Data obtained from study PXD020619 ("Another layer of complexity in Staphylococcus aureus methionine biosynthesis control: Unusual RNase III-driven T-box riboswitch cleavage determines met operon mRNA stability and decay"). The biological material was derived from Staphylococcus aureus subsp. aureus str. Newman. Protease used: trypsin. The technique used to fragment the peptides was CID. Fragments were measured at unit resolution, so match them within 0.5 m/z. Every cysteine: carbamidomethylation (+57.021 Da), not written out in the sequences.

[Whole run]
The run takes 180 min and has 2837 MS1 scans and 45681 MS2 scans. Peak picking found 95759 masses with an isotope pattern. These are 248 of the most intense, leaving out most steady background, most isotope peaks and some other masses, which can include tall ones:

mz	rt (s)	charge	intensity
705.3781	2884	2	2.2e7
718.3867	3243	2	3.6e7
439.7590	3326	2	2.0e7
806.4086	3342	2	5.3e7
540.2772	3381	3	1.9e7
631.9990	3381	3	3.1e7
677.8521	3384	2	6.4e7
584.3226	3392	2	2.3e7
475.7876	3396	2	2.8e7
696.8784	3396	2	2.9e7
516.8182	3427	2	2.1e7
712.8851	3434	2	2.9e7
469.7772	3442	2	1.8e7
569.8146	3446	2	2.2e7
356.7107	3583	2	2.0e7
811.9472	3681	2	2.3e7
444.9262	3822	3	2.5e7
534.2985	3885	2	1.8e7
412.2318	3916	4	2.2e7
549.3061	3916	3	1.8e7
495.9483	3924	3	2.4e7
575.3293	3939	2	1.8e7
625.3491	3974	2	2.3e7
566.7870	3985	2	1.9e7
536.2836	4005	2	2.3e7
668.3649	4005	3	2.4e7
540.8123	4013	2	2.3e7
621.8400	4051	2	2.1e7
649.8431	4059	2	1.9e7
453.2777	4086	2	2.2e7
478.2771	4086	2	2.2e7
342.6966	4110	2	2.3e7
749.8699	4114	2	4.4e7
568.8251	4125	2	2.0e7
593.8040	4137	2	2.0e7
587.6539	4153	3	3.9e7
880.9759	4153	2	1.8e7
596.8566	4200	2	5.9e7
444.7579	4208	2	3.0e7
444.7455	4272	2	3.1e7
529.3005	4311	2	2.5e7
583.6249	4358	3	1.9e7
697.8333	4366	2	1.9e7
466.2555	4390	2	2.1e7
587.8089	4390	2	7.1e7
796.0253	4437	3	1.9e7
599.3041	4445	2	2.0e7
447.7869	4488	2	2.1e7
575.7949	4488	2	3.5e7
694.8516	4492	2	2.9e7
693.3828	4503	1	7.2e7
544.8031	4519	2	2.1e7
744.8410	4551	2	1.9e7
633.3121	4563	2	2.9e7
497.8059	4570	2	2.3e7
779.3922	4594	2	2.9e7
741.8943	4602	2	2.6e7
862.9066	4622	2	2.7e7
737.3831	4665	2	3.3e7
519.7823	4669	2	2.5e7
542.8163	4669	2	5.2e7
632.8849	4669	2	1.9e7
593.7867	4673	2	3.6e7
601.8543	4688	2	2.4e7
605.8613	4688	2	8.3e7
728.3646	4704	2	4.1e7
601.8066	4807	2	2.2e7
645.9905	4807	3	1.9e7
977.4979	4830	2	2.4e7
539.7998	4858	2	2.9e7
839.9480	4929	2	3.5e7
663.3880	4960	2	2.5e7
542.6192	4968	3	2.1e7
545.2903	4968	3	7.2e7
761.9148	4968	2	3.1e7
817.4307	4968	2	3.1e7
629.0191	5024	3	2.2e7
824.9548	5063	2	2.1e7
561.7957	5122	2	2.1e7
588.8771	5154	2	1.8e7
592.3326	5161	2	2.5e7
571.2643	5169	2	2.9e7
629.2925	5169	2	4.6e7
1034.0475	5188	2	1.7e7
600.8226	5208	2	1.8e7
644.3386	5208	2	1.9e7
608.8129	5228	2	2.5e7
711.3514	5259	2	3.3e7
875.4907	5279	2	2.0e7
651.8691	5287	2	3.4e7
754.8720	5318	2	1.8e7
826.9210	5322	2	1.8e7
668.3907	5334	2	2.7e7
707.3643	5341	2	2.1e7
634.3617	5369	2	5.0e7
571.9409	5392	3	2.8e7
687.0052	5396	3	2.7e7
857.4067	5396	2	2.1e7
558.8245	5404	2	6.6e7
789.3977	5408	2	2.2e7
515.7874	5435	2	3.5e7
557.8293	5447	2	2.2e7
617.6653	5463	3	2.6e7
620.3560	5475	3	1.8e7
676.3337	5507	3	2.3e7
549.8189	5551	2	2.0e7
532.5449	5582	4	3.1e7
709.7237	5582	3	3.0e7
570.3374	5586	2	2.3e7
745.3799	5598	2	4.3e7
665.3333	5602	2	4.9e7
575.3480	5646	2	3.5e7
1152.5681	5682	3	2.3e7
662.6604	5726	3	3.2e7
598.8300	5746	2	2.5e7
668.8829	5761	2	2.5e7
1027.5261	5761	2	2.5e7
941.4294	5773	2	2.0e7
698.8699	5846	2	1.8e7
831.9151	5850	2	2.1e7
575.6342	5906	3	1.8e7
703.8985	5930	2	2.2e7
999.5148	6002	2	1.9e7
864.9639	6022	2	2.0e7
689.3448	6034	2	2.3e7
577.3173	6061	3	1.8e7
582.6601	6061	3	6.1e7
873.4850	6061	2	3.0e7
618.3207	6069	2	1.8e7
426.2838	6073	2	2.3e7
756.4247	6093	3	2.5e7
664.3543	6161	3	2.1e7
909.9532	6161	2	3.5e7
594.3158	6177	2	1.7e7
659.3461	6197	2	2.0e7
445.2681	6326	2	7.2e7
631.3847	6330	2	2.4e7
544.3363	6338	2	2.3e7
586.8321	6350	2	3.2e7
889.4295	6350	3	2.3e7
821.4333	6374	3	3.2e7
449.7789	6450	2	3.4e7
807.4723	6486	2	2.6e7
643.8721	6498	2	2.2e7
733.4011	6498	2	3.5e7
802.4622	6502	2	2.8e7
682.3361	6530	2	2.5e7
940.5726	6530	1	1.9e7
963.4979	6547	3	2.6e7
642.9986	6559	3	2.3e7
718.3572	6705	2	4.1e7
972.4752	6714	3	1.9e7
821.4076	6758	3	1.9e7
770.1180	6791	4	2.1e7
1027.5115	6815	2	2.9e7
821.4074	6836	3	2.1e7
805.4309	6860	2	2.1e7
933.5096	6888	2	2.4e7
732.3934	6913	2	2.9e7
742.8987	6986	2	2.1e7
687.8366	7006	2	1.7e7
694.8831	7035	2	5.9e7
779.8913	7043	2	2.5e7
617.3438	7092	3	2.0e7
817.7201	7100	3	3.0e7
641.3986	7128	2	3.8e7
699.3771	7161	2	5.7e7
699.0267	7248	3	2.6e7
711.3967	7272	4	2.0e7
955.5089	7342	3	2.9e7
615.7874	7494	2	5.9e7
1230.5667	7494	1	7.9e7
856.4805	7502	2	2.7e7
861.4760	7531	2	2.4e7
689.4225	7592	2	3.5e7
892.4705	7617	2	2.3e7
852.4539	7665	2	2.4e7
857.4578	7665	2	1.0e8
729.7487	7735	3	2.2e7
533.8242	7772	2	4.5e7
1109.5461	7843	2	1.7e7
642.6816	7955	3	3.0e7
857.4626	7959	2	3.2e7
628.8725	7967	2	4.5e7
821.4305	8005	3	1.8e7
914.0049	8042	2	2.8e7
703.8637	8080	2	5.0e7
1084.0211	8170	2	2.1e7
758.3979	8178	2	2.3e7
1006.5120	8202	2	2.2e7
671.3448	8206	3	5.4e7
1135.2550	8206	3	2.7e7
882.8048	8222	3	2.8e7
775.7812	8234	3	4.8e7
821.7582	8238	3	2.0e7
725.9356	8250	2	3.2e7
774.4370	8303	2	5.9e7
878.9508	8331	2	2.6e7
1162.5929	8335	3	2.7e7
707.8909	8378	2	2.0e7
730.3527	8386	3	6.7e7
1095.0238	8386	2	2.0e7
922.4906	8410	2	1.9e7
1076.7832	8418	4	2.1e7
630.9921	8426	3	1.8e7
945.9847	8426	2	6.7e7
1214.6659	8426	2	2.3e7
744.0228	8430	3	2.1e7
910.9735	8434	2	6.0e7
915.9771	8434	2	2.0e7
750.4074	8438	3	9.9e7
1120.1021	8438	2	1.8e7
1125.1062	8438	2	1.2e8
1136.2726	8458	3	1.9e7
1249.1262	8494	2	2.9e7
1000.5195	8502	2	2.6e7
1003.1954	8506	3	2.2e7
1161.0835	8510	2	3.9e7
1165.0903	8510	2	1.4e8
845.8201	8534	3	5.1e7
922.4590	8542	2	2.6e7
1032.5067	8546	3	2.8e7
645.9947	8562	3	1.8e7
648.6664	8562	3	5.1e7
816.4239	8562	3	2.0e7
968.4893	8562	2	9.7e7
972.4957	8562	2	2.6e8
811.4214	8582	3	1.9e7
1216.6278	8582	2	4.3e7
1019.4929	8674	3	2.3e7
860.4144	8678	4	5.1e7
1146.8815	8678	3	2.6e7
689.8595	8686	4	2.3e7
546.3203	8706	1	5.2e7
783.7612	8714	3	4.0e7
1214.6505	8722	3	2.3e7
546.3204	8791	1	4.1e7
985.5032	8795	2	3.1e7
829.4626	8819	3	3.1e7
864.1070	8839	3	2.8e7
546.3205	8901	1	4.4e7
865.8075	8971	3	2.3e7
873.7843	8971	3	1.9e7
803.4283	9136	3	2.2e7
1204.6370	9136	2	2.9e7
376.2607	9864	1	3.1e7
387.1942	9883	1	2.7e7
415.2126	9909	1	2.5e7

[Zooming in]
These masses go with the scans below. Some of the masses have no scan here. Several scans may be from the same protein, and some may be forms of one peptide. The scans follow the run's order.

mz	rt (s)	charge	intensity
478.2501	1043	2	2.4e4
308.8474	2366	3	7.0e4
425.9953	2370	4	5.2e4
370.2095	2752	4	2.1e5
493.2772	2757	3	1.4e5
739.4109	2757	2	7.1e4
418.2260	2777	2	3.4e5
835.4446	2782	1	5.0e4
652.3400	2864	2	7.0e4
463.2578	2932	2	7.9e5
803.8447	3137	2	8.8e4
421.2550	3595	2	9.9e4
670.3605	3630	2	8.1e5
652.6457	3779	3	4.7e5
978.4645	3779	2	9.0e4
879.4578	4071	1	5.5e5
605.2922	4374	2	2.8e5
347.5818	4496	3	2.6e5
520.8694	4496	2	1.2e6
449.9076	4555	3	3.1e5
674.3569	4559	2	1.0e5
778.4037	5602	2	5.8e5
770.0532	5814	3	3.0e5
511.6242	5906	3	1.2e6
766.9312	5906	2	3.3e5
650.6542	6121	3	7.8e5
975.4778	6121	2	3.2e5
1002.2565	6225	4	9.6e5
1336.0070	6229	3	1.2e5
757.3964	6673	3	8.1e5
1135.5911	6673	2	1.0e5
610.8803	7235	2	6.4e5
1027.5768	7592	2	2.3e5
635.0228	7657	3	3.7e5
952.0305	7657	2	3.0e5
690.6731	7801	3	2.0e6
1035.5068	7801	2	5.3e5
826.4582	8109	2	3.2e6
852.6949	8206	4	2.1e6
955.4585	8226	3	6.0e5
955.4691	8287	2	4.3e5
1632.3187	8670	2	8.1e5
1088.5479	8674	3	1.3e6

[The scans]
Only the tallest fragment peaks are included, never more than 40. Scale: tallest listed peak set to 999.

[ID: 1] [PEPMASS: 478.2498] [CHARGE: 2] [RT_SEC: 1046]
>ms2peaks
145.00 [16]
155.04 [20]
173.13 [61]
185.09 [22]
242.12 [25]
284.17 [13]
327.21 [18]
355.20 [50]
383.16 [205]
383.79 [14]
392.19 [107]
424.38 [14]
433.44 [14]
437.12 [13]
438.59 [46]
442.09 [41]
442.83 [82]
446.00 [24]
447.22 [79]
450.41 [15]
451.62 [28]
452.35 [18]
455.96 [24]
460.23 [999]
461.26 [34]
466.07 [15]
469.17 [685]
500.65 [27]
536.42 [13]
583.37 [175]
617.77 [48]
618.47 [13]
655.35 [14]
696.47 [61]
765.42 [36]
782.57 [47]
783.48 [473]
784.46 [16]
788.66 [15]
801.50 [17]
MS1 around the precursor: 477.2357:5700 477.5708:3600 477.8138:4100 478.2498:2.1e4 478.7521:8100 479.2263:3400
Labelled peaks: 173.13: b2 | 242.12: b3-H2O | 284.17: y2 | 383.16: y7-H2O++ | 392.19: y7++ | 442.83: y8++ | 583.37: y5 | 696.47: y6 | 765.42: y7-H2O | 783.48: y7
Proposed peptide: ATSINNAEK(+8.01) (prob. 0.99)

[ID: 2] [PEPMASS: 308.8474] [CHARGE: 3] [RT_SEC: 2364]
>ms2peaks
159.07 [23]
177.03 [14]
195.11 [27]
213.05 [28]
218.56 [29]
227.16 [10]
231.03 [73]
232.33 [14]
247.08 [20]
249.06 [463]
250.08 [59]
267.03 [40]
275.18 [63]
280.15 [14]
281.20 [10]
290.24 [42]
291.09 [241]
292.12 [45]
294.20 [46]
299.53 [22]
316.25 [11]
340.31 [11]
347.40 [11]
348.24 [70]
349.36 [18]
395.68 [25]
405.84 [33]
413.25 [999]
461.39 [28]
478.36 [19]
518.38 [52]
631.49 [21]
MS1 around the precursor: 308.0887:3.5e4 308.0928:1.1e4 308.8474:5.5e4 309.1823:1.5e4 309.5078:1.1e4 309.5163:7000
Labelled peaks: 294.20: b3 | 348.24: y2 | 413.25: y7++ | 461.39: y3 | 518.38: y4 | 631.49: y5
Proposed peptide: VGHIGLYR(+10.01) (prob. 0.98)

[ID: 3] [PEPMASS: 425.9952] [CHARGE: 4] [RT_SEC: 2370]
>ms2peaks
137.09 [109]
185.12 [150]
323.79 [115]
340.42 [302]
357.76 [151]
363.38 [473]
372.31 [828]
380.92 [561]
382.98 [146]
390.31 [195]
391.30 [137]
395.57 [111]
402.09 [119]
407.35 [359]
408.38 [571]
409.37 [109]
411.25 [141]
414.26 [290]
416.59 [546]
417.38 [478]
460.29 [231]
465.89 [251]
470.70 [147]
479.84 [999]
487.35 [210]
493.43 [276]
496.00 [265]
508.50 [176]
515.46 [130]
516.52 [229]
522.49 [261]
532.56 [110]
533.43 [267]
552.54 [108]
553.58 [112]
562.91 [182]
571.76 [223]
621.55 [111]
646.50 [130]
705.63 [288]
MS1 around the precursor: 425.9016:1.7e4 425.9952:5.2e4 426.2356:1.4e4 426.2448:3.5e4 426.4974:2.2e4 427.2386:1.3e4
Labelled peaks: 137.09: y1-H2O | 323.79: y5++ | 372.31: y6++ | 411.25: b7++ | 460.29: b4 | 470.70: b8-H2O++ or b12+++ | 479.84: b8++ | 493.43: y12+++ | 533.43: y4 | 571.76: y9++ | 621.55: y10++ | 646.50: y5 | 705.63: b12++
Proposed peptide: SK(+8.01)VHVFDHPLIQHK(+8.01) (prob. 0.99)

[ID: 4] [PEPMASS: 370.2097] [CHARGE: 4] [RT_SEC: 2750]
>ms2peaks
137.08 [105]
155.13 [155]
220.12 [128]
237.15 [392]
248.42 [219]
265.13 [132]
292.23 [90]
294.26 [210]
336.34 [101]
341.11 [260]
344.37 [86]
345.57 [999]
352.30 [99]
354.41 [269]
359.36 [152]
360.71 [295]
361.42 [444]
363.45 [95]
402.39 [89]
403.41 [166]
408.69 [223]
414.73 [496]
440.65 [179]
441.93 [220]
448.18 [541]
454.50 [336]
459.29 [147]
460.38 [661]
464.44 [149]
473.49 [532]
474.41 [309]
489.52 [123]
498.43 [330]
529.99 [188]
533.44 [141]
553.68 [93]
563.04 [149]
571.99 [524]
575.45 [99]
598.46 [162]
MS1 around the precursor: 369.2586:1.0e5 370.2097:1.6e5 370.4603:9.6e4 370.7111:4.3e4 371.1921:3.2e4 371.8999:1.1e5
Against scan 3, this peptide measures about 223.14 Da lighter. The peaks in common include scan 3's y4 and y9++. Shifted by that mass: scan 3's b4 to 237.15 (b2 here).
Labelled peaks: 137.08: y1-H2O | 155.13: y1 | 237.15: b2 | 292.23: y2 | 336.34: b3 | 359.36: b6-H2O++ | 414.73: y10+++ | 440.65: y7++ | 460.38: y11+++ | 464.44: b8-H2O++ | 473.49: b8++ | 498.43: y8++ | 529.99: b9++ | 533.44: y4 | 571.99: y9++ | 598.46: b5
Proposed peptide: VHVFDHPLIQHK(+8.01) (prob. 0.99)

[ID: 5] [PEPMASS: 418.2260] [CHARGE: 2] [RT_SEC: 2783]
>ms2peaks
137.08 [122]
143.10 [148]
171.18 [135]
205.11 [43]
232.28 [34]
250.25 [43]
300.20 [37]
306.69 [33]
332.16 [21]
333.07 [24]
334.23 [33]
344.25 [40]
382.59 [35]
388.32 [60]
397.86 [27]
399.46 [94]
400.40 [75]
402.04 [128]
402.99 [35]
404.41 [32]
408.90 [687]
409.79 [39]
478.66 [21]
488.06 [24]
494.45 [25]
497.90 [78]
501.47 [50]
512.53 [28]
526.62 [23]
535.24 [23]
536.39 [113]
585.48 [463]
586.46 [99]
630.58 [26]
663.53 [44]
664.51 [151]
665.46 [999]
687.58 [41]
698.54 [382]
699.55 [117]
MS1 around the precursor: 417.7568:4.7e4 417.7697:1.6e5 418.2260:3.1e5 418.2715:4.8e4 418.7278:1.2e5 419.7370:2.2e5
Labelled peaks: 137.08: y1-H2O | 143.10: a2 | 171.18: b2 | 300.20: b3 | 408.90: precursor-H2O++ | 536.39: y4 | 665.46: y5
Proposed peptide: AVEYFAK(+8.01) (prob. 0.85)

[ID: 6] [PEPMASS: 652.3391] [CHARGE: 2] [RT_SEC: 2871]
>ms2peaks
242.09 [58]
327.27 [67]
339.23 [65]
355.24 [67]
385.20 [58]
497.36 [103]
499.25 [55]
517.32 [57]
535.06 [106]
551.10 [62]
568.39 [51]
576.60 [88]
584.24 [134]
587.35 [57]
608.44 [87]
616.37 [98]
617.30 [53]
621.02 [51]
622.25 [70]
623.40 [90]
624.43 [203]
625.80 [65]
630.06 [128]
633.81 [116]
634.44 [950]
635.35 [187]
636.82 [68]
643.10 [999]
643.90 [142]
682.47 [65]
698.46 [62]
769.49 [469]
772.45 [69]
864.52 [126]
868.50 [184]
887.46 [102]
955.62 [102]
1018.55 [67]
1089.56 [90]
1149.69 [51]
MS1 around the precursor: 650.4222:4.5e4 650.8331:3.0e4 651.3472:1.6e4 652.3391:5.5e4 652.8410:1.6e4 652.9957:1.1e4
Labelled peaks: 385.20: y7++ | 497.36: y4 | 517.32: b6-H2O | 568.39: y5 | 622.25: b7 | 643.10: precursor-H2O++ | 682.47: y6 | 769.49: y7 | 868.50: y8 | 955.62: y9 | 1018.55: b11-H2O | 1149.69: b12
Proposed peptide: FGGSSVSNATQIK(+8.01) (prob. 0.99)

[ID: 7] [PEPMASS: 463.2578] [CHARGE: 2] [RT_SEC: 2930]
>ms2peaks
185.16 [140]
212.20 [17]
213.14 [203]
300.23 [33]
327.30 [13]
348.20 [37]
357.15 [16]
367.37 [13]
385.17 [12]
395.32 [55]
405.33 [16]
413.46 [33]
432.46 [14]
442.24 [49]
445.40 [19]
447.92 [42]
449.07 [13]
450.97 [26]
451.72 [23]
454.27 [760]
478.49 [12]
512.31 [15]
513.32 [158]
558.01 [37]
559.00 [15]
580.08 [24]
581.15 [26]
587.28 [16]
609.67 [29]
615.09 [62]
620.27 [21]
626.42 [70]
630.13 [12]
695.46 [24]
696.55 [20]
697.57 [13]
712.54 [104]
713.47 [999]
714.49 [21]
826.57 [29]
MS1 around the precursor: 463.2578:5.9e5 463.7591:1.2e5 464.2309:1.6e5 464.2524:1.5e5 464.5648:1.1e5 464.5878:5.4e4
Labelled peaks: 185.16: a2 | 212.20: y2 | 300.23: b3 | 327.30: y3 | 395.32: b4-H2O | 413.46: b4 | 442.24: y4 | 454.27: precursor-H2O++ | 513.32: y5 | 626.42: y6 | 695.46: y7-H2O | 713.47: y7 | 714.49: b7 | 826.57: y8
Proposed peptide: VLSIADDGK(+8.01) (prob. 0.99)

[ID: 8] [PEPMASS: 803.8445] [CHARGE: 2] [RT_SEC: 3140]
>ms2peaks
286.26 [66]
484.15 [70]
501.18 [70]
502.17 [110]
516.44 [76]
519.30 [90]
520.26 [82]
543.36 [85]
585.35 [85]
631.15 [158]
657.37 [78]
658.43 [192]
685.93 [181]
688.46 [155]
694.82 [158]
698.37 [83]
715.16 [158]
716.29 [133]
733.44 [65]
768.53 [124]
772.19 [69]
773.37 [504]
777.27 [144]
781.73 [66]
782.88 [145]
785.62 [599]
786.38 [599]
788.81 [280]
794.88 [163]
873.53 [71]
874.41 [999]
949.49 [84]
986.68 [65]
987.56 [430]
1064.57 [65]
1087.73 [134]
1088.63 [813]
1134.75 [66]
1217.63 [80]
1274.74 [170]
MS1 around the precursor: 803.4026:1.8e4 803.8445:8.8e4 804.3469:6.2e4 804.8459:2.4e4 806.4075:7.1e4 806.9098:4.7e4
Labelled peaks: 286.26: y2 | 501.18: b5-H2O | 502.17: b5-NH3 | 519.30: b5 | 543.36: y4 | 658.43: y5 | 685.93: y12-H2O++ | 694.82: y12++ | 733.44: b7 | 773.37: y6 | 794.88: precursor-H2O++ | 874.41: y7 | 949.49: b9 | 987.56: y8 | 1064.57: b10 | 1088.63: y9 | 1217.63: y10 | 1274.74: y11
Proposed peptide: MSNGETLTDDEQMK(+8.01) (prob. 0.99)

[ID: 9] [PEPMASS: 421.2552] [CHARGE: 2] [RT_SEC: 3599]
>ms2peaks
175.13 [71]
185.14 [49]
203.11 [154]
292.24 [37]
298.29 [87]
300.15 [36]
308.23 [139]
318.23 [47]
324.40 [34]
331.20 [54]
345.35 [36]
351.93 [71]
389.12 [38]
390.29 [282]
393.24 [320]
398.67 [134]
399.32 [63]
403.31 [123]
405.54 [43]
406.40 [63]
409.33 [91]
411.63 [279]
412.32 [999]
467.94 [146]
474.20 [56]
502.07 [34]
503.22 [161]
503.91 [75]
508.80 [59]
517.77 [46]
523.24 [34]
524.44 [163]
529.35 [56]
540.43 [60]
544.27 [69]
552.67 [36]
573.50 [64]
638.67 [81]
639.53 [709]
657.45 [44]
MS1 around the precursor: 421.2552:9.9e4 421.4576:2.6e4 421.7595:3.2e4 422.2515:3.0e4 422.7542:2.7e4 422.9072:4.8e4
Labelled peaks: 175.13: a2 | 203.11: b2 | 298.29: y2 | 300.15: b3-H2O | 318.23: b3 | 393.24: y3-H2O | 403.31: a4 | 412.32: precursor-H2O++ | 524.44: y4 | 544.27: b5 | 639.53: y5 | 657.45: b6
Proposed peptide: TTDLLIR(+10.01) (prob. 0.99)

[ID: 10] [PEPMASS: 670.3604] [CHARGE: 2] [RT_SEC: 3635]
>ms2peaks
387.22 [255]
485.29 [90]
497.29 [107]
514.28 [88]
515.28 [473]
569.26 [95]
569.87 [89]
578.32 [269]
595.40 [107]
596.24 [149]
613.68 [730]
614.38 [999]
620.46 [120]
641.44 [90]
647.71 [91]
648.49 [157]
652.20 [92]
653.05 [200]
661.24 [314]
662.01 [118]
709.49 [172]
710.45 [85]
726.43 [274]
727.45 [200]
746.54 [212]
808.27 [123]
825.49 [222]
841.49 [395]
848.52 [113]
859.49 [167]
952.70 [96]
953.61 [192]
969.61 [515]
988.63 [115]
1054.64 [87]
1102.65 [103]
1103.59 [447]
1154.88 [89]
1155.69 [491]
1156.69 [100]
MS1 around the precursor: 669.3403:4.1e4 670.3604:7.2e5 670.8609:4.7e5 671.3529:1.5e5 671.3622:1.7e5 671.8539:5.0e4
Labelled peaks: 387.22: y3 | 485.29: y8++ | 497.29: y4-H2O | 515.28: y4 | 578.32: y10++ | 595.40: b6-H2O | 613.68: y11++ | 614.38: y5 | 661.24: precursor-H2O++ | 709.49: y6-H2O or b7-NH3 | 726.43: b7 | 727.45: y6 | 825.49: b8 | 841.49: y7 | 953.61: b9 | 969.61: y8 | 1054.64: b10 | 1155.69: y10 | 1156.69: y10 M+1
Proposed peptide: IAGEQNIVQTMK(+8.01) (prob. 0.99)

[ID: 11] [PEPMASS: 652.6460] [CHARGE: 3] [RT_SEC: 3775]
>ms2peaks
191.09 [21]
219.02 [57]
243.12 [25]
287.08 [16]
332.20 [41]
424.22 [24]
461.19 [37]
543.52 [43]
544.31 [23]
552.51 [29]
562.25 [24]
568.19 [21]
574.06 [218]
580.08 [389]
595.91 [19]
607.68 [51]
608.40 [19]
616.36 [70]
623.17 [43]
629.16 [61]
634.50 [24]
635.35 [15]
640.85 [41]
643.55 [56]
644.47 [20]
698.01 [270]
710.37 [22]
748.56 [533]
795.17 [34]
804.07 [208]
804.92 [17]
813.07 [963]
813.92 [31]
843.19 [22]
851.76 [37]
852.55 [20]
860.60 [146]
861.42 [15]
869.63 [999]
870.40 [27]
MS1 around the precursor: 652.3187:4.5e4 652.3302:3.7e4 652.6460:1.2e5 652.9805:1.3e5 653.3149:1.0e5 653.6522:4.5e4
Labelled peaks: 191.09: a2 | 219.02: b2 | 332.20: b3 | 424.22: y7++ | 461.19: b4 | 552.51: y9++ | 562.25: b5 | 574.06: y14-H2O+++ | 580.08: y14+++ | 616.36: y10++ | 698.01: y11++ | 710.37: y6 | 748.56: y12++ | 804.07: y13-H2O++ | 813.07: y13++ | 851.76: b14++ | 860.60: y14-H2O++ | 869.63: y14++
Proposed peptide: AFIETYQQQHPDDEVK(+8.01) (prob. 0.99)

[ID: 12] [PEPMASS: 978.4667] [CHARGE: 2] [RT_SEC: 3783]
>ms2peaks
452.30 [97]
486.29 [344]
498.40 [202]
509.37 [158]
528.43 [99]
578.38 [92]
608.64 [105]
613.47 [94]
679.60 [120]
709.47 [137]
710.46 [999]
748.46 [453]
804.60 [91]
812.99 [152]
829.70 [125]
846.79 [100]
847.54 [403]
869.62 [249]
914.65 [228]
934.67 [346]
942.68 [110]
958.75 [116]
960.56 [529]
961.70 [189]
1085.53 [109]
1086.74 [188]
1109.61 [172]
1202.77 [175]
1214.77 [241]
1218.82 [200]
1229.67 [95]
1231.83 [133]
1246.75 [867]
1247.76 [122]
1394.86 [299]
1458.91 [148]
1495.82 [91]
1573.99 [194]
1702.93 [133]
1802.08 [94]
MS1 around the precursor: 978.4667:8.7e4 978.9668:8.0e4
Same neutral mass as scan 11, at another charge and at about the same time. The peaks in common include scan 11's y6, y12++, y13++ and y14++.
Labelled peaks: 498.40: y4 | 613.47: y5 | 710.46: y6 | 748.46: y12++ | 812.99: y13++ | 847.54: y7 | 869.62: y14++ | 1086.74: y9-NH3 | 1109.61: b9 | 1214.77: y10-NH3 | 1229.67: b10-NH3 | 1231.83: y10 | 1246.75: b10 | 1247.76: b10 M+1 | 1394.86: y11 | 1458.91: b12 | 1495.82: y12 | 1573.99: b13 | 1702.93: b14 | 1802.08: b15
Proposed peptide: AFIETYQQQHPDDEVK(+8.01) (prob. 0.99)

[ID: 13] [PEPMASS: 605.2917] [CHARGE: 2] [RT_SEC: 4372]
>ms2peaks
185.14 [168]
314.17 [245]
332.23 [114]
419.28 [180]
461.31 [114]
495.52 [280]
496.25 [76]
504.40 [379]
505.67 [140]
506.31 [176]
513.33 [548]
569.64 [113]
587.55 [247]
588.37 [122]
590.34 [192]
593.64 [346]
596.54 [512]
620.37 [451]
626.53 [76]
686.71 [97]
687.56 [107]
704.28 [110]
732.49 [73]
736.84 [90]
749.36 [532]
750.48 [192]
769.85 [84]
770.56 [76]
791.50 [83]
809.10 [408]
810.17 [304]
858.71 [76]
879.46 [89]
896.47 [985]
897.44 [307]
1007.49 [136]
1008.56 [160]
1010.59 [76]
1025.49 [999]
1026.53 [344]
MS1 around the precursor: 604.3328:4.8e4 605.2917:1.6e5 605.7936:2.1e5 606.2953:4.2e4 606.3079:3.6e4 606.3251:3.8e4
Labelled peaks: 185.14: y1 or b2 | 314.17: b3 | 332.23: y2 | 419.28: y3 | 461.31: b4 | 506.31: y4 | 513.33: y8++ | 590.34: b5 | 596.54: precursor-H2O++ | 620.37: y5 | 704.28: b6 | 732.49: y6-NH3 | 749.36: y6 | 750.48: y6 M+1 | 791.50: b7 | 879.46: y7-NH3 | 896.47: y7 | 897.44: y7 M+1 | 1007.49: b9-H2O or y8-H2O | 1008.56: b9-NH3 or y8-NH3 | 1025.49: y8 | 1026.53: y8 M+1
Proposed peptide: AIEFENSSFR(+10.01) (prob. 0.99)

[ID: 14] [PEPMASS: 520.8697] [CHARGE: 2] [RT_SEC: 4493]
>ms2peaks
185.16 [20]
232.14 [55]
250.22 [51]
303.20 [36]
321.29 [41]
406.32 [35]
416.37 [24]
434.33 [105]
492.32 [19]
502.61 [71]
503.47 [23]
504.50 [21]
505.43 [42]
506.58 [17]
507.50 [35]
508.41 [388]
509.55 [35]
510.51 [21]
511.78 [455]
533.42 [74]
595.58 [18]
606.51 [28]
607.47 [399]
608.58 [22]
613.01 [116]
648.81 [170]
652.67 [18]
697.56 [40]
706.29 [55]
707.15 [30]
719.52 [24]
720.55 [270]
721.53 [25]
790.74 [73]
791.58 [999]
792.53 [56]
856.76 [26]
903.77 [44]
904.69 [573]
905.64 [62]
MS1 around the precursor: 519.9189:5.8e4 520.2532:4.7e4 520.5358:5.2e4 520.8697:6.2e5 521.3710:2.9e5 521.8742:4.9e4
Labelled peaks: 185.16: y1 | 232.14: b2-H2O | 250.22: b2 | 303.20: b3-H2O | 321.29: b3 | 416.37: b4-H2O | 434.33: b4 | 505.43: a5 | 508.41: y4 | 509.55: y4 M+1 | 511.78: precursor-H2O++ | 533.42: b5 | 607.47: y5 | 608.58: y5 M+1 | 720.55: y6 | 721.53: y6 M+1 | 791.58: y7 | 792.53: y7 M+1 | 856.76: b8 | 904.69: y8 | 905.64: y8 M+1
Proposed peptide: K(+8.01)LAIVPILR(+10.01) (prob. 0.99)

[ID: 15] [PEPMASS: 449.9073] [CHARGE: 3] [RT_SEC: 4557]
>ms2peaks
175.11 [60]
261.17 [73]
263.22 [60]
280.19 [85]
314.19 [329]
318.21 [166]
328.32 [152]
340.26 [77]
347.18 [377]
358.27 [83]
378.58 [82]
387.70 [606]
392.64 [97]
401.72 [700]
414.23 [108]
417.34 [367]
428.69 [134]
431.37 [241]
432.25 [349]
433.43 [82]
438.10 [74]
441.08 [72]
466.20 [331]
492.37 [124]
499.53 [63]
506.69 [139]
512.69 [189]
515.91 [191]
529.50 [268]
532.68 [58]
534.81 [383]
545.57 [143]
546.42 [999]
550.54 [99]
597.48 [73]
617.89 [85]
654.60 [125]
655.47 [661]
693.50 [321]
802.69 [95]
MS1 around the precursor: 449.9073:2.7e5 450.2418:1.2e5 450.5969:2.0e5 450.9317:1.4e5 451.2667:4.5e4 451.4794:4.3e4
Labelled peaks: 263.22: b2-NH3 | 280.19: b2 | 318.21: y2 | 328.32: b5++ | 347.18: y5++ | 401.72: b6++ | 417.34: y3 | 428.69: y6++ | 466.20: b7++ | 492.37: b4 | 515.91: b8++ | 534.81: y8++ | 546.42: y4 | 597.48: b9++ | 617.89: y9++ | 655.47: b5 | 693.50: y5
Proposed peptide: IR(+10.01)PDYFEVYK(+8.01) (prob. 0.99)

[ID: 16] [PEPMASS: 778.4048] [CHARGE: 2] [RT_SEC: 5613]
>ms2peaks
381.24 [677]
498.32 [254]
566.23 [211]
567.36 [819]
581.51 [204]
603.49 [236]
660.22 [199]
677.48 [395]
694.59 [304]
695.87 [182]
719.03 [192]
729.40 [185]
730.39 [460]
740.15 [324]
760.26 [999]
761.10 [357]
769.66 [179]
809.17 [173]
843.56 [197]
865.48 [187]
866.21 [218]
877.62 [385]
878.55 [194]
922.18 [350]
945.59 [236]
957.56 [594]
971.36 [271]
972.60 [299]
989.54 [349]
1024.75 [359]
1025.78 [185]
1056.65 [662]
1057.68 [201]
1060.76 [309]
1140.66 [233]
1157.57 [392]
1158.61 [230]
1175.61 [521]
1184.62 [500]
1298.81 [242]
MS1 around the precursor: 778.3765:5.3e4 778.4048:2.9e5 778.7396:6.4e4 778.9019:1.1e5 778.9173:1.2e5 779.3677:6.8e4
Labelled peaks: 381.24: y3 | 567.36: y4 | 730.39: y5 | 769.66: precursor-H2O++ | 843.56: y6 | 957.56: y7 | 972.60: b10-NH3 | 989.54: b10 | 1056.65: y8 | 1057.68: y8 M+1 | 1157.57: b11-H2O | 1175.61: b11 | 1184.62: y10 | 1298.81: y11
Proposed peptide: GTVNGAVNLYWPEK(+8.01) (prob. 0.99)

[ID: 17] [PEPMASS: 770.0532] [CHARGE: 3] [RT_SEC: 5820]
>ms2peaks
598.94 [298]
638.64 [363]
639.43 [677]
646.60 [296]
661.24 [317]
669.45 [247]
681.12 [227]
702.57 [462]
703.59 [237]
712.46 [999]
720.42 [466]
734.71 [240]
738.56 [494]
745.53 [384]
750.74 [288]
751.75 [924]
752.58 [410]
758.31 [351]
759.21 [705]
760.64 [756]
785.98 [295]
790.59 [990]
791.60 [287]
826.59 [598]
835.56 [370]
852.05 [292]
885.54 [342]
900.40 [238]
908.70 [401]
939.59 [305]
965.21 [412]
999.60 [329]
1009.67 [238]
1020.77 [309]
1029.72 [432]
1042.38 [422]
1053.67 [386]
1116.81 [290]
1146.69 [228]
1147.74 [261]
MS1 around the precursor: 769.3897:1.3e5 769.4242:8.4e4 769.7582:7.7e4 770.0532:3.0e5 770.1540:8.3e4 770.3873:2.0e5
Labelled peaks: 598.94: b10++ | 639.43: y6 | 712.46: b12++ | 720.42: b6 | 738.56: y7 | 785.98: b13++ or y14-H2O++ | 835.56: b14++ | 852.05: y15++ | 885.54: y8 | 908.70: y16++ | 965.21: y17++ | 999.60: y9 | 1029.72: y18++ | 1042.38: b18++
Proposed peptide: SYELLNHDHSLNFVGNIEAK(+8.01) (prob. 0.99)

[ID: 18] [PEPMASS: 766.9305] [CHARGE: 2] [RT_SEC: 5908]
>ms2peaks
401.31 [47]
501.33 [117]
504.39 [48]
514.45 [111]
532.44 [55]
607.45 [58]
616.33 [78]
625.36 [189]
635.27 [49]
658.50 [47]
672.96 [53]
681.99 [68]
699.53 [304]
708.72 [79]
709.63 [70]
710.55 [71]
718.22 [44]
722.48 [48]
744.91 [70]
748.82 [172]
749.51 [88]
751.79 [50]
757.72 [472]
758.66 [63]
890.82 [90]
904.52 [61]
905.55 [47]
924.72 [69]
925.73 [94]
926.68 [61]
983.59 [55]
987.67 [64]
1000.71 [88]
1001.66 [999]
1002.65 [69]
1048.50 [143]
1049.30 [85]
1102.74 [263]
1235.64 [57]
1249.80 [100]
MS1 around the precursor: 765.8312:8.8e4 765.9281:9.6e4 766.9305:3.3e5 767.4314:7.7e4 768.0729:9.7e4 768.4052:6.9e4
Labelled peaks: 501.33: y8++ | 504.39: a5 | 514.45: b5-H2O | 532.44: b5 | 625.36: y10++ | 672.96: y11-H2O++ | 681.99: y11++ | 710.55: y12++ | 757.72: precursor-H2O++ | 904.52: y7 | 1000.71: b9 | 1001.66: y8 | 1002.65: y8 M+1 | 1102.74: y9 | 1249.80: y10
Proposed peptide: LGIFTPELEQLHK(+8.01) (prob. 0.99)

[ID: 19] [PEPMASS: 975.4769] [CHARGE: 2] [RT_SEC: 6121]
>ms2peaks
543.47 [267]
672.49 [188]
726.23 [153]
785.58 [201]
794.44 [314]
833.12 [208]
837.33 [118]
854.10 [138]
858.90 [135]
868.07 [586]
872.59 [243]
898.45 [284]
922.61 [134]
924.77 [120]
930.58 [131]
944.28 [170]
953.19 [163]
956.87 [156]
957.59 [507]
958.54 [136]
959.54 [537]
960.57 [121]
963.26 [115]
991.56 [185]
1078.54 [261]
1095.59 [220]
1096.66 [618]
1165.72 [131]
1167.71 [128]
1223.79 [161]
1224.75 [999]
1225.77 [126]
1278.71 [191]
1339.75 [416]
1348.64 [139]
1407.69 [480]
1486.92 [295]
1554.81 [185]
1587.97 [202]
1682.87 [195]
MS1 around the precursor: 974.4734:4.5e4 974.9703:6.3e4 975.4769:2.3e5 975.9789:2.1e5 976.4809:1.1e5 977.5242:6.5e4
Labelled peaks: 543.47: y4 | 672.49: y5 | 785.58: y6 | 794.44: y14++ | 868.07: y15++ | 872.59: y7 | 959.54: y8 | 960.57: y8 M+1 | 991.56: b9 | 1078.54: b10 | 1096.66: y9 | 1165.72: b11 | 1167.71: y10 | 1224.75: y11 | 1225.77: y11 M+1 | 1278.71: b12 | 1339.75: y12 | 1407.69: b13 | 1486.92: y13 | 1554.81: b14 | 1587.97: y14 | 1682.87: b15
Proposed peptide: TNFTFDGAHSSLEFQIK(+8.01) (prob. 0.99)

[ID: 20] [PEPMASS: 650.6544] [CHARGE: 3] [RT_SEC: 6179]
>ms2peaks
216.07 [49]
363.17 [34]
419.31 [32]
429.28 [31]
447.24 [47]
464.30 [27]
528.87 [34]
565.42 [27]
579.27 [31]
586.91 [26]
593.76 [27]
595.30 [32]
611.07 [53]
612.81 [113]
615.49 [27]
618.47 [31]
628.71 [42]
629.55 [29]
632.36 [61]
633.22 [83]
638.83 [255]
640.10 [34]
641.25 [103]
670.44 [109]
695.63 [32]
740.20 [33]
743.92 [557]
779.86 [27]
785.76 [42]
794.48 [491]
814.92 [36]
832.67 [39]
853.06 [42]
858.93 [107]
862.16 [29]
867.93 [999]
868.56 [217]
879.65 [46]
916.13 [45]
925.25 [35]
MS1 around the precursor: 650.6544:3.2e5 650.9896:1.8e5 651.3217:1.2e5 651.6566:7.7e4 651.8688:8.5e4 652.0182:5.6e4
Labelled peaks: 216.07: b2 | 363.17: b3 | 464.30: b4 | 612.81: y11++ | 670.44: y12++ | 743.92: y13++ | 794.48: y14++ | 858.93: y15-H2O++ | 867.93: y15++
Proposed peptide: TNFTFDGAHSSLEFQIK(+8.01) (prob. 0.99)

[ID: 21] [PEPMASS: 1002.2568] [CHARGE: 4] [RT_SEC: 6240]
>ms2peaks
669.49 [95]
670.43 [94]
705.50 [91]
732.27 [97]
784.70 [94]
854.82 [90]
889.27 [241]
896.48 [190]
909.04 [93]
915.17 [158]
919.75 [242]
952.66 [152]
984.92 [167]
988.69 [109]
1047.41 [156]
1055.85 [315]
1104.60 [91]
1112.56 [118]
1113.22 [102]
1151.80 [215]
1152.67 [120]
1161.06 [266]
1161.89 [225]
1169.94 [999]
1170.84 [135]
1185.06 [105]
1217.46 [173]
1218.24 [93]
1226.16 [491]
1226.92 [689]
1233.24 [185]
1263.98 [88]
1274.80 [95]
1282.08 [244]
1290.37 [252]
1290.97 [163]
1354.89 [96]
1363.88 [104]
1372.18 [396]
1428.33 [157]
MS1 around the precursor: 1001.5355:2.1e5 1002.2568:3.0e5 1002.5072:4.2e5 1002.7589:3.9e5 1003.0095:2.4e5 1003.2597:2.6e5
Labelled peaks: 669.49: y6 | 919.75: y16++ | 952.66: y25+++ | 1055.85: y19++ | 1112.56: y20++ | 1169.94: y21++ | 1226.16: y22++ | 1274.80: b37+++ | 1290.37: y23++ | 1428.33: y25++ or b28-H2O++
Proposed peptide: SSK(+8.01)PSEAGVGSGVIYQINNNSAYIVTNNHVIDGANEIR(+10.01) (prob. 0.90)

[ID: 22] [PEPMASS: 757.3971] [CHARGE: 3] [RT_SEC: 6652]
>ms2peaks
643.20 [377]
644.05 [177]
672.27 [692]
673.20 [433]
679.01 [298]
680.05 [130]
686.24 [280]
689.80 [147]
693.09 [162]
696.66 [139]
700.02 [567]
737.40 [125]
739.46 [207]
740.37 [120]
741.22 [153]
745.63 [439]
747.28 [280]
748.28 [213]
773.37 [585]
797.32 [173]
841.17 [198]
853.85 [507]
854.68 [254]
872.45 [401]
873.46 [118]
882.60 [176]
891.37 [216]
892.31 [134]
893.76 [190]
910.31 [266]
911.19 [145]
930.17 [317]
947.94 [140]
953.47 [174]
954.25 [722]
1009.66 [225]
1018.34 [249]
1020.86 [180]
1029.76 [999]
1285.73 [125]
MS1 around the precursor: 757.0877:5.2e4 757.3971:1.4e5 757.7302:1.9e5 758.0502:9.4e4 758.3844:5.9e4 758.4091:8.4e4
Labelled peaks: 643.20: b11++ | 686.24: y7 | 700.02: b12++ | 773.37: y8 | 841.17: y16++ or b15-H2O++ | 872.45: y9 | 873.46: y9 M+1 | 882.60: y17-H2O++ | 891.37: y17++ | 893.76: b16++ | 947.94: y18++ | 1029.76: y19++ | 1285.73: b11
Proposed peptide: VLYITAHPFNELVSNSMAAGK(+8.01) (prob. 0.90)

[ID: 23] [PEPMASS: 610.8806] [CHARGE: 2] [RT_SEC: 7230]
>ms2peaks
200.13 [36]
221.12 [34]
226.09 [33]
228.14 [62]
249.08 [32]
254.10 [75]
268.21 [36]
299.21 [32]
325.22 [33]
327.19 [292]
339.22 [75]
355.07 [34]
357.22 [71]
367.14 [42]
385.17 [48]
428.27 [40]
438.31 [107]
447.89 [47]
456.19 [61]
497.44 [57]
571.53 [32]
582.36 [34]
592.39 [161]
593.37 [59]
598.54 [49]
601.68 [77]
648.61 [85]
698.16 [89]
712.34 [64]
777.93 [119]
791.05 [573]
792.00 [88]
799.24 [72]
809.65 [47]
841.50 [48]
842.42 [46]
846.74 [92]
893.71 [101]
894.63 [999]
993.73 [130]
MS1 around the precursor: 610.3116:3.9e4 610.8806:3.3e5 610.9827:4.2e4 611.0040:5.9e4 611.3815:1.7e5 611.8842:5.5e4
Labelled peaks: 200.13: a2 | 226.09: y2 | 228.14: b2 | 299.21: a3 | 327.19: b3 or y3 | 447.89: y8++ | 497.44: y9++ | 894.63: y8 | 993.73: y9
Proposed peptide: NLVPILMLTAK(+8.01) (prob. 0.95)

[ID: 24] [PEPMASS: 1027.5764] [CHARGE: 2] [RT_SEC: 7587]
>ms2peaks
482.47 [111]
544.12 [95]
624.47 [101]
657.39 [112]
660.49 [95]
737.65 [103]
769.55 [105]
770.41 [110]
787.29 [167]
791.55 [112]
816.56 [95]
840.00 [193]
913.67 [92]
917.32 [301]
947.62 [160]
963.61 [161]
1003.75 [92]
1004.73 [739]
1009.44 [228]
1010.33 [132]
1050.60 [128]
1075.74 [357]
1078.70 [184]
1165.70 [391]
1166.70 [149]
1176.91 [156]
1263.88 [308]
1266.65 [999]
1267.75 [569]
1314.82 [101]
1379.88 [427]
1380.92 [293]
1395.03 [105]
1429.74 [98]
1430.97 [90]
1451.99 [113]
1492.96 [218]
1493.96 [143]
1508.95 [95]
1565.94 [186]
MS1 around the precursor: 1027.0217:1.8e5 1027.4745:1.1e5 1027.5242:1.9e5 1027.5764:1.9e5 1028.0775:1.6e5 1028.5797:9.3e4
Labelled peaks: 624.47: y5 | 660.49: b7 | 737.65: y6 | 791.55: b8 | 840.00: y17++ | 947.62: y8 | 1004.73: y9 | 1050.60: b11 | 1075.74: y10 | 1176.91: y11 | 1263.88: y12 | 1451.99: y14 | 1508.95: y15 | 1565.94: y16
Proposed peptide: YIVLGGGMSTAGPILIENIK(+8.01) (prob. 0.99)

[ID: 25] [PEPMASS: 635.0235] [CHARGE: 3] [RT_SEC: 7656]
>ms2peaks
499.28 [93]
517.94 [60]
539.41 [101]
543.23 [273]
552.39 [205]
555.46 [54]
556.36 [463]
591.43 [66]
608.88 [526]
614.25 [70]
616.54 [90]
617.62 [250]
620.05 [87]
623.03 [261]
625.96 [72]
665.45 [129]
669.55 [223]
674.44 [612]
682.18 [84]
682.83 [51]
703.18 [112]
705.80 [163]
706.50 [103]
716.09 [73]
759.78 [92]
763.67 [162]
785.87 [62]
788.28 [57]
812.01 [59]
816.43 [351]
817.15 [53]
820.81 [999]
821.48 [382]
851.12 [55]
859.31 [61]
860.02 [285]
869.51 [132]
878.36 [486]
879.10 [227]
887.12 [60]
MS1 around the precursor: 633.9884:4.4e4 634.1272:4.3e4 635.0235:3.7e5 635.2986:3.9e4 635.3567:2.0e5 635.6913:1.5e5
Labelled peaks: 499.28: y4 | 517.94: b9++ | 539.41: y5-NH3 | 552.39: b10-H2O++ | 556.36: y5 | 608.88: b11-H2O++ | 665.45: b12-H2O++ | 669.55: y6 | 674.44: b12++ | 703.18: b13++ or y13-H2O++ | 816.43: b15++ | 860.02: b16++ | 869.51: y8
Proposed peptide: HITEPLELTSLLGNISR(+10.01) (prob. 0.99)

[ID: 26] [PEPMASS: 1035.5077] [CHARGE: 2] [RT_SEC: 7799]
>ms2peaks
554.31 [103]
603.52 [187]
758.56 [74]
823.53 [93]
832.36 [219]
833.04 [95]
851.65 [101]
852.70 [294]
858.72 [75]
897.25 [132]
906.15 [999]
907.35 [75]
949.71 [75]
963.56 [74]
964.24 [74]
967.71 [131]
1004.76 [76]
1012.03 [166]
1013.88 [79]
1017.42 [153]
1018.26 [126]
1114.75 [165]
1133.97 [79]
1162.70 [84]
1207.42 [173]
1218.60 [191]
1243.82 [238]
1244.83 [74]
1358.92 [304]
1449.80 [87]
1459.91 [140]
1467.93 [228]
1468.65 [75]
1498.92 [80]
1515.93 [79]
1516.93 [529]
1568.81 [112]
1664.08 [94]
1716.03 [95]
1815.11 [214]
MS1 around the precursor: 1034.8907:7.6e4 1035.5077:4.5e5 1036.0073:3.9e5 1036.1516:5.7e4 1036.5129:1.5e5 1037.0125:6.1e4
Labelled peaks: 554.31: b5 | 603.52: y5 | 823.53: y14-H2O++ | 852.70: y7 | 858.72: b15++ | 897.25: y15-H2O++ | 906.15: y15++ | 949.71: y8-H2O | 963.56: y16++ | 967.71: y8 | 1114.75: y9 | 1218.60: b11 | 1243.82: y10 | 1244.83: y10 M+1 | 1358.92: y11 | 1449.80: b13-H2O | 1459.91: y12 | 1467.93: b13 | 1498.92: y13-H2O | 1516.93: y13 | 1568.81: b14 | 1664.08: y14 | 1716.03: b15 | 1815.11: b16
Proposed peptide: SGDFFGTDEFDK(+8.01)ITFVTK(+8.01) (prob. 0.99)

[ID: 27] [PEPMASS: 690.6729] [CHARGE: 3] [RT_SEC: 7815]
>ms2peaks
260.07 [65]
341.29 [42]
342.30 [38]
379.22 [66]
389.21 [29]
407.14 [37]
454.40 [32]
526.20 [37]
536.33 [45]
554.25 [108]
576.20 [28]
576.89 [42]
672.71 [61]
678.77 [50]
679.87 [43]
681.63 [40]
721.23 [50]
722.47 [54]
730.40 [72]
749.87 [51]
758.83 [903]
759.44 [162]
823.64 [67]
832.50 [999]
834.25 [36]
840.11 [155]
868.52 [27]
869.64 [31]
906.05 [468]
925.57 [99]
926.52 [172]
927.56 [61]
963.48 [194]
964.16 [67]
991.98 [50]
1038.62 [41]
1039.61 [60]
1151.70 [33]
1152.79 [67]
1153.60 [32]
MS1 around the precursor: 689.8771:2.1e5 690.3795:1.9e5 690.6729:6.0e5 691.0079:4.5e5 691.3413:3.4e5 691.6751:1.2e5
The same neutral mass as scan 26, at another charge and at about the same time. The peaks in common include that scan's b5, y15++ and y16++.
Labelled peaks: 260.07: b3 | 389.21: b4-H2O | 407.14: b4 | 536.33: b5-H2O | 554.25: b5 | 730.40: y12++ | 758.83: y13++ | 832.50: y14++ | 906.05: y15++ | 963.48: y16++ | 991.98: y17++
Proposed peptide: SGDFFGTDEFDK(+8.01)ITFVTK(+8.01) (prob. 0.90)

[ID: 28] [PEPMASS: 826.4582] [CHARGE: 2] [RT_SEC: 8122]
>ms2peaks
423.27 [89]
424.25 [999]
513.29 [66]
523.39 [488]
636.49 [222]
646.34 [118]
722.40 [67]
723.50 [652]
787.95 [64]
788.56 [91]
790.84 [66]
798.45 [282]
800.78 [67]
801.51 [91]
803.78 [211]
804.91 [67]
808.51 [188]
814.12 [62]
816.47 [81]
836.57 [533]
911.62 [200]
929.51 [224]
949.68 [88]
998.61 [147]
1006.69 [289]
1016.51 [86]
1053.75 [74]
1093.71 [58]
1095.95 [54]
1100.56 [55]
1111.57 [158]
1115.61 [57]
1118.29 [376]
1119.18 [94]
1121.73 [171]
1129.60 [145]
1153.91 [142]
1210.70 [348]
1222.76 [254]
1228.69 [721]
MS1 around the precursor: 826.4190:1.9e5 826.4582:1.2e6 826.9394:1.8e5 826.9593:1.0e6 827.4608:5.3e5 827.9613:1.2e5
Labelled peaks: 424.25: y4 | 513.29: b6-H2O | 523.39: y5 | 636.49: y6 | 646.34: b7 | 723.50: y7 | 798.45: b9-H2O | 816.47: b9 | 836.57: y8 | 929.51: b10 | 949.68: y9 | 998.61: b11-H2O | 1006.69: y10 | 1016.51: b11 | 1111.57: b12-H2O | 1121.73: y11 | 1129.60: b12 | 1210.70: b13-H2O | 1222.76: y12 | 1228.69: b13
Proposed peptide: AGLGMTDGILSLVPAAR(+10.01) (prob. 0.99)

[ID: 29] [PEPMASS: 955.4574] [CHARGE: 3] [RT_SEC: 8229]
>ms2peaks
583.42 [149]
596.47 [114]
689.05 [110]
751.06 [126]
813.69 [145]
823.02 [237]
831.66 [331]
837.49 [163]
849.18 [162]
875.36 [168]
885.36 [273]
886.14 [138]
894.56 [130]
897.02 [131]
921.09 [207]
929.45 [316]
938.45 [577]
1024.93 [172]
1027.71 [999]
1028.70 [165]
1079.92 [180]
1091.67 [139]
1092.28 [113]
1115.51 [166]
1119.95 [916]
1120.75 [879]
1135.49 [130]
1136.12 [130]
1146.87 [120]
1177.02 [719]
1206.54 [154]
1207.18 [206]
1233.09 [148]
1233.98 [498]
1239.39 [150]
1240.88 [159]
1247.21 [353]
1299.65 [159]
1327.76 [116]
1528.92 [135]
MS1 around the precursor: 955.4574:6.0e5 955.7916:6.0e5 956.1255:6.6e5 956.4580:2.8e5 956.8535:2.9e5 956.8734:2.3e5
Labelled peaks: 596.47: y6 | 751.06: y14++ | 813.69: b13++ | 849.18: y16++ | 875.36: b7-H2O | 894.56: y9 | 1135.49: b19++ | 1206.54: b21++
Proposed peptide: EIFEQFVDCPVYVDNDANIAALGEK(+8.01) (prob. 0.60)

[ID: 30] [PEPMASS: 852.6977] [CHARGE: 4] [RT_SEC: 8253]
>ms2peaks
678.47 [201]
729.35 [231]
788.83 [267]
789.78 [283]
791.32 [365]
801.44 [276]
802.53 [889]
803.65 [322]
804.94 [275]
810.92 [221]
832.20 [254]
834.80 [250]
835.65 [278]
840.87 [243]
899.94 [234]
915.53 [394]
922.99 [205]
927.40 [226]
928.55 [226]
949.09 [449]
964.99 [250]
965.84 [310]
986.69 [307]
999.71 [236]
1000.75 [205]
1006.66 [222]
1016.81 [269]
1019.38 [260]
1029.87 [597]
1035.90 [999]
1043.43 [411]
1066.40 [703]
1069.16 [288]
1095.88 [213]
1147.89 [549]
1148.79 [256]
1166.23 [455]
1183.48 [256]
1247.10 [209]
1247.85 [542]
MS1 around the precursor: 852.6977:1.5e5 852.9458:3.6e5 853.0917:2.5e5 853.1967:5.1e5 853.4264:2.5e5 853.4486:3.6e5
Labelled peaks: 802.53: y7 | 803.65: y7 M+1 | 835.65: b8 | 915.53: y8 | 949.09: y26+++ | 986.69: y27+++ | 1035.90: y28+++ | 1043.43: y9 | 1066.40: y18++ or b20++ | 1147.89: b21++ | 1183.48: b22++ | 1247.10: b23++
Proposed peptide: GFVFLDVGANADAK(+8.01)PEHLLQYAQLGDIYAQK(+8.01) (prob. 0.75)

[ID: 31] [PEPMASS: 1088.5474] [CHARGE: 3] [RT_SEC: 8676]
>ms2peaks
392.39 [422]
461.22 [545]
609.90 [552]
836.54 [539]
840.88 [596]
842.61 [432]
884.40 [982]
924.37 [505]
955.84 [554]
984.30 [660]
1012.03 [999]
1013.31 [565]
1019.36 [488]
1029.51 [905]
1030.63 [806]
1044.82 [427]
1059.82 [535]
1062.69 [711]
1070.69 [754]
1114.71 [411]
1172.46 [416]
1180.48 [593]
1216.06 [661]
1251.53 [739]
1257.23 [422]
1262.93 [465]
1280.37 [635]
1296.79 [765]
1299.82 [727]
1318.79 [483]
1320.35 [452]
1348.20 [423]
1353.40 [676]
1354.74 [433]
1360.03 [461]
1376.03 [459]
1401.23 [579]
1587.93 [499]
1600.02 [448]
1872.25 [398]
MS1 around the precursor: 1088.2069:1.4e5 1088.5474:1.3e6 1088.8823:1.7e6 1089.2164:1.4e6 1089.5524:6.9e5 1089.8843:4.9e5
Labelled peaks: 842.61: y8 | 924.37: y18++ | 1029.51: y20++ | 1114.71: y22++ | 1180.48: y23++ | 1216.06: y24++ | 1296.79: b26++ | 1353.40: b27++ | 1587.93: b16
Proposed peptide: VQTGDSVFAMGNPLGLQFANSVTSGIISASER(+10.01) (prob. 0.90)

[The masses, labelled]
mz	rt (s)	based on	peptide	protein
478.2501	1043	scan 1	ATSINNAEK(+8.01)	azoR
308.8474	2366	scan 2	VGHIGLYR(+10.01)	upp
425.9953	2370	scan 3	SK(+8.01)VHVFDHPLIQHK(+8.01)	upp
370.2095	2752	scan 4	VHVFDHPLIQHK(+8.01)	upp
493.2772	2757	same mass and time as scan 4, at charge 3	VHVFDHPLIQHK(+8.01)	upp
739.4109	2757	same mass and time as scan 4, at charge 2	VHVFDHPLIQHK(+8.01)	upp
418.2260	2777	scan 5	AVEYFAK(+8.01)	upp
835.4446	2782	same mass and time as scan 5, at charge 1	AVEYFAK(+8.01)	upp
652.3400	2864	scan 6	FGGSSVSNATQIK(+8.01)	thrA
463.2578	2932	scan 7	VLSIADDGK(+8.01)	Polyribonucleotide nucleotidyltransferase (A0A0H3K746)
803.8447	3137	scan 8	MSNGETLTDDEQMK(+8.01)	azoR
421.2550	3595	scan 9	TTDLLIR(+10.01)	thrA
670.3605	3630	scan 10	IAGEQNIVQTMK(+8.01)	plsX
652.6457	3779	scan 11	AFIETYQQQHPDDEVK(+8.01)	azoR
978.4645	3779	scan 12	AFIETYQQQHPDDEVK(+8.01)	azoR
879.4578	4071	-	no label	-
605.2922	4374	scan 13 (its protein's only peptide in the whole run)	AIEFENSSFR(+10.01)	addA (rests on one peptide)
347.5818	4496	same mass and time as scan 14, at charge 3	K(+8.01)LAIVPILR(+10.01)	upp
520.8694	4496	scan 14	K(+8.01)LAIVPILR(+10.01)	upp
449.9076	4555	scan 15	IR(+10.01)PDYFEVYK(+8.01)	phoP
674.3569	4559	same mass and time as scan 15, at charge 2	IR(+10.01)PDYFEVYK(+8.01)	phoP
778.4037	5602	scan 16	GTVNGAVNLYWPEK(+8.01)	glk
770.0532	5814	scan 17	SYELLNHDHSLNFVGNIEAK(+8.01)	plsX
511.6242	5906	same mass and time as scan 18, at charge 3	LGIFTPELEQLHK(+8.01)	glk
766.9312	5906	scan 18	LGIFTPELEQLHK(+8.01)	glk
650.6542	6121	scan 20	TNFTFDGAHSSLEFQIK(+8.01)	Uncharacterized protein (A0A0H3KFF1)
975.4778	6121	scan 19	TNFTFDGAHSSLEFQIK(+8.01)	Uncharacterized protein (A0A0H3KFF1)
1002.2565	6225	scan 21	SSK(+8.01)PSEAGVGSGVIYQINNNSAYIVTNNHVIDGANEIR(+10.01)	Serine protease HtrA-like (A0A0H3K902)
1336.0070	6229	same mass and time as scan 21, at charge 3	SSK(+8.01)PSEAGVGSGVIYQINNNSAYIVTNNHVIDGANEIR(+10.01)	Serine protease HtrA-like (A0A0H3K902)
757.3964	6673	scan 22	VLYITAHPFNELVSNSMAAGK(+8.01)	azoR
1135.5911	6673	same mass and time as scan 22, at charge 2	VLYITAHPFNELVSNSMAAGK(+8.01)	azoR
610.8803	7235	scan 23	NLVPILMLTAK(+8.01)	phoP
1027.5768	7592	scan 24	YIVLGGGMSTAGPILIENIK(+8.01)	glk
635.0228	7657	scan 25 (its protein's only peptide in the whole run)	HITEPLELTSLLGNISR(+10.01)	Uncharacterized protein (A0A0H3KEZ6) (rests on one peptide)
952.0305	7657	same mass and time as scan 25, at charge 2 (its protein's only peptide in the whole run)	HITEPLELTSLLGNISR(+10.01)	Uncharacterized protein (A0A0H3KEZ6) (rests on one peptide)
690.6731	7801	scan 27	SGDFFGTDEFDK(+8.01)ITFVTK(+8.01)	Uncharacterized protein (A0A0H3KFF1)
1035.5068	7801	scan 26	SGDFFGTDEFDK(+8.01)ITFVTK(+8.01)	Uncharacterized protein (A0A0H3KFF1)
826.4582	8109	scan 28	AGLGMTDGILSLVPAAR(+10.01)	upp
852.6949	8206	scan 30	GFVFLDVGANADAK(+8.01)PEHLLQYAQLGDIYAQK(+8.01) (uncertain)	plsX, if the peptide is right
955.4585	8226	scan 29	EIFEQFVDCPVYVDNDANIAALGEK(+8.01) (uncertain)	glk, if the peptide is right
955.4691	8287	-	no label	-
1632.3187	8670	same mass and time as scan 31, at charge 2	VQTGDSVFAMGNPLGLQFANSVTSGIISASER(+10.01)	Serine protease HtrA-like (A0A0H3K902)
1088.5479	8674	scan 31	VQTGDSVFAMGNPLGLQFANSVTSGIISASER(+10.01)	Serine protease HtrA-like (A0A0H3K902)

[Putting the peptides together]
- Scans 1, 8, 11, 12 and 22: 4 peptides of FMN-dependent NADH:quinone oxidoreductase (azoR, Q99X11). These scans cover residues 4-40, 63-76 and 195-203 of its 208 residues.
- Scans 2, 3, 4, 5, 14 and 28: 6 peptides of Uracil phosphoribosyltransferase (upp, A6QIV6). These scans cover residues 2-15, 71-104 and 111-117 of its 209 residues.
- Scans 6 and 9: 2 peptides of Aspartokinase (thrA, A0A0H3KCK0). These scans cover residues 10-22 and 52-58 of its 464 residues.
- Scans 10 and 17: 2 peptides of Phosphate acyltransferase (plsX, A6QGC9). These scans cover residues 189-208 and 309-320 of its 328 residues. Scan 30 may belong here too.
- Scans 15 and 23: 2 peptides of Alkaline phosphatase synthesis transcriptional regulatory protein (phoP, A0A0H3KGZ9). These scans cover residues 73-83 and 141-150 of its 234 residues.
- Scans 16, 18 and 24: 3 peptides of Glucokinase (glk, A0A0H3K8S3). These scans cover residues 17-29, 82-95 and 263-282 of its 328 residues. Scan 29 may belong here too.
- Scans 19, 20, 26 and 27: 2 peptides of Uncharacterized protein (NWMN_2585, A0A0H3KFF1). These scans cover residues 2-18 and 70-87 of its 171 residues.
- Scans 21 and 31: 2 peptides of Serine protease HtrA-like (NWMN_1621, A0A0H3K902). These scans cover residues 116-153 and 197-228 of its 424 residues.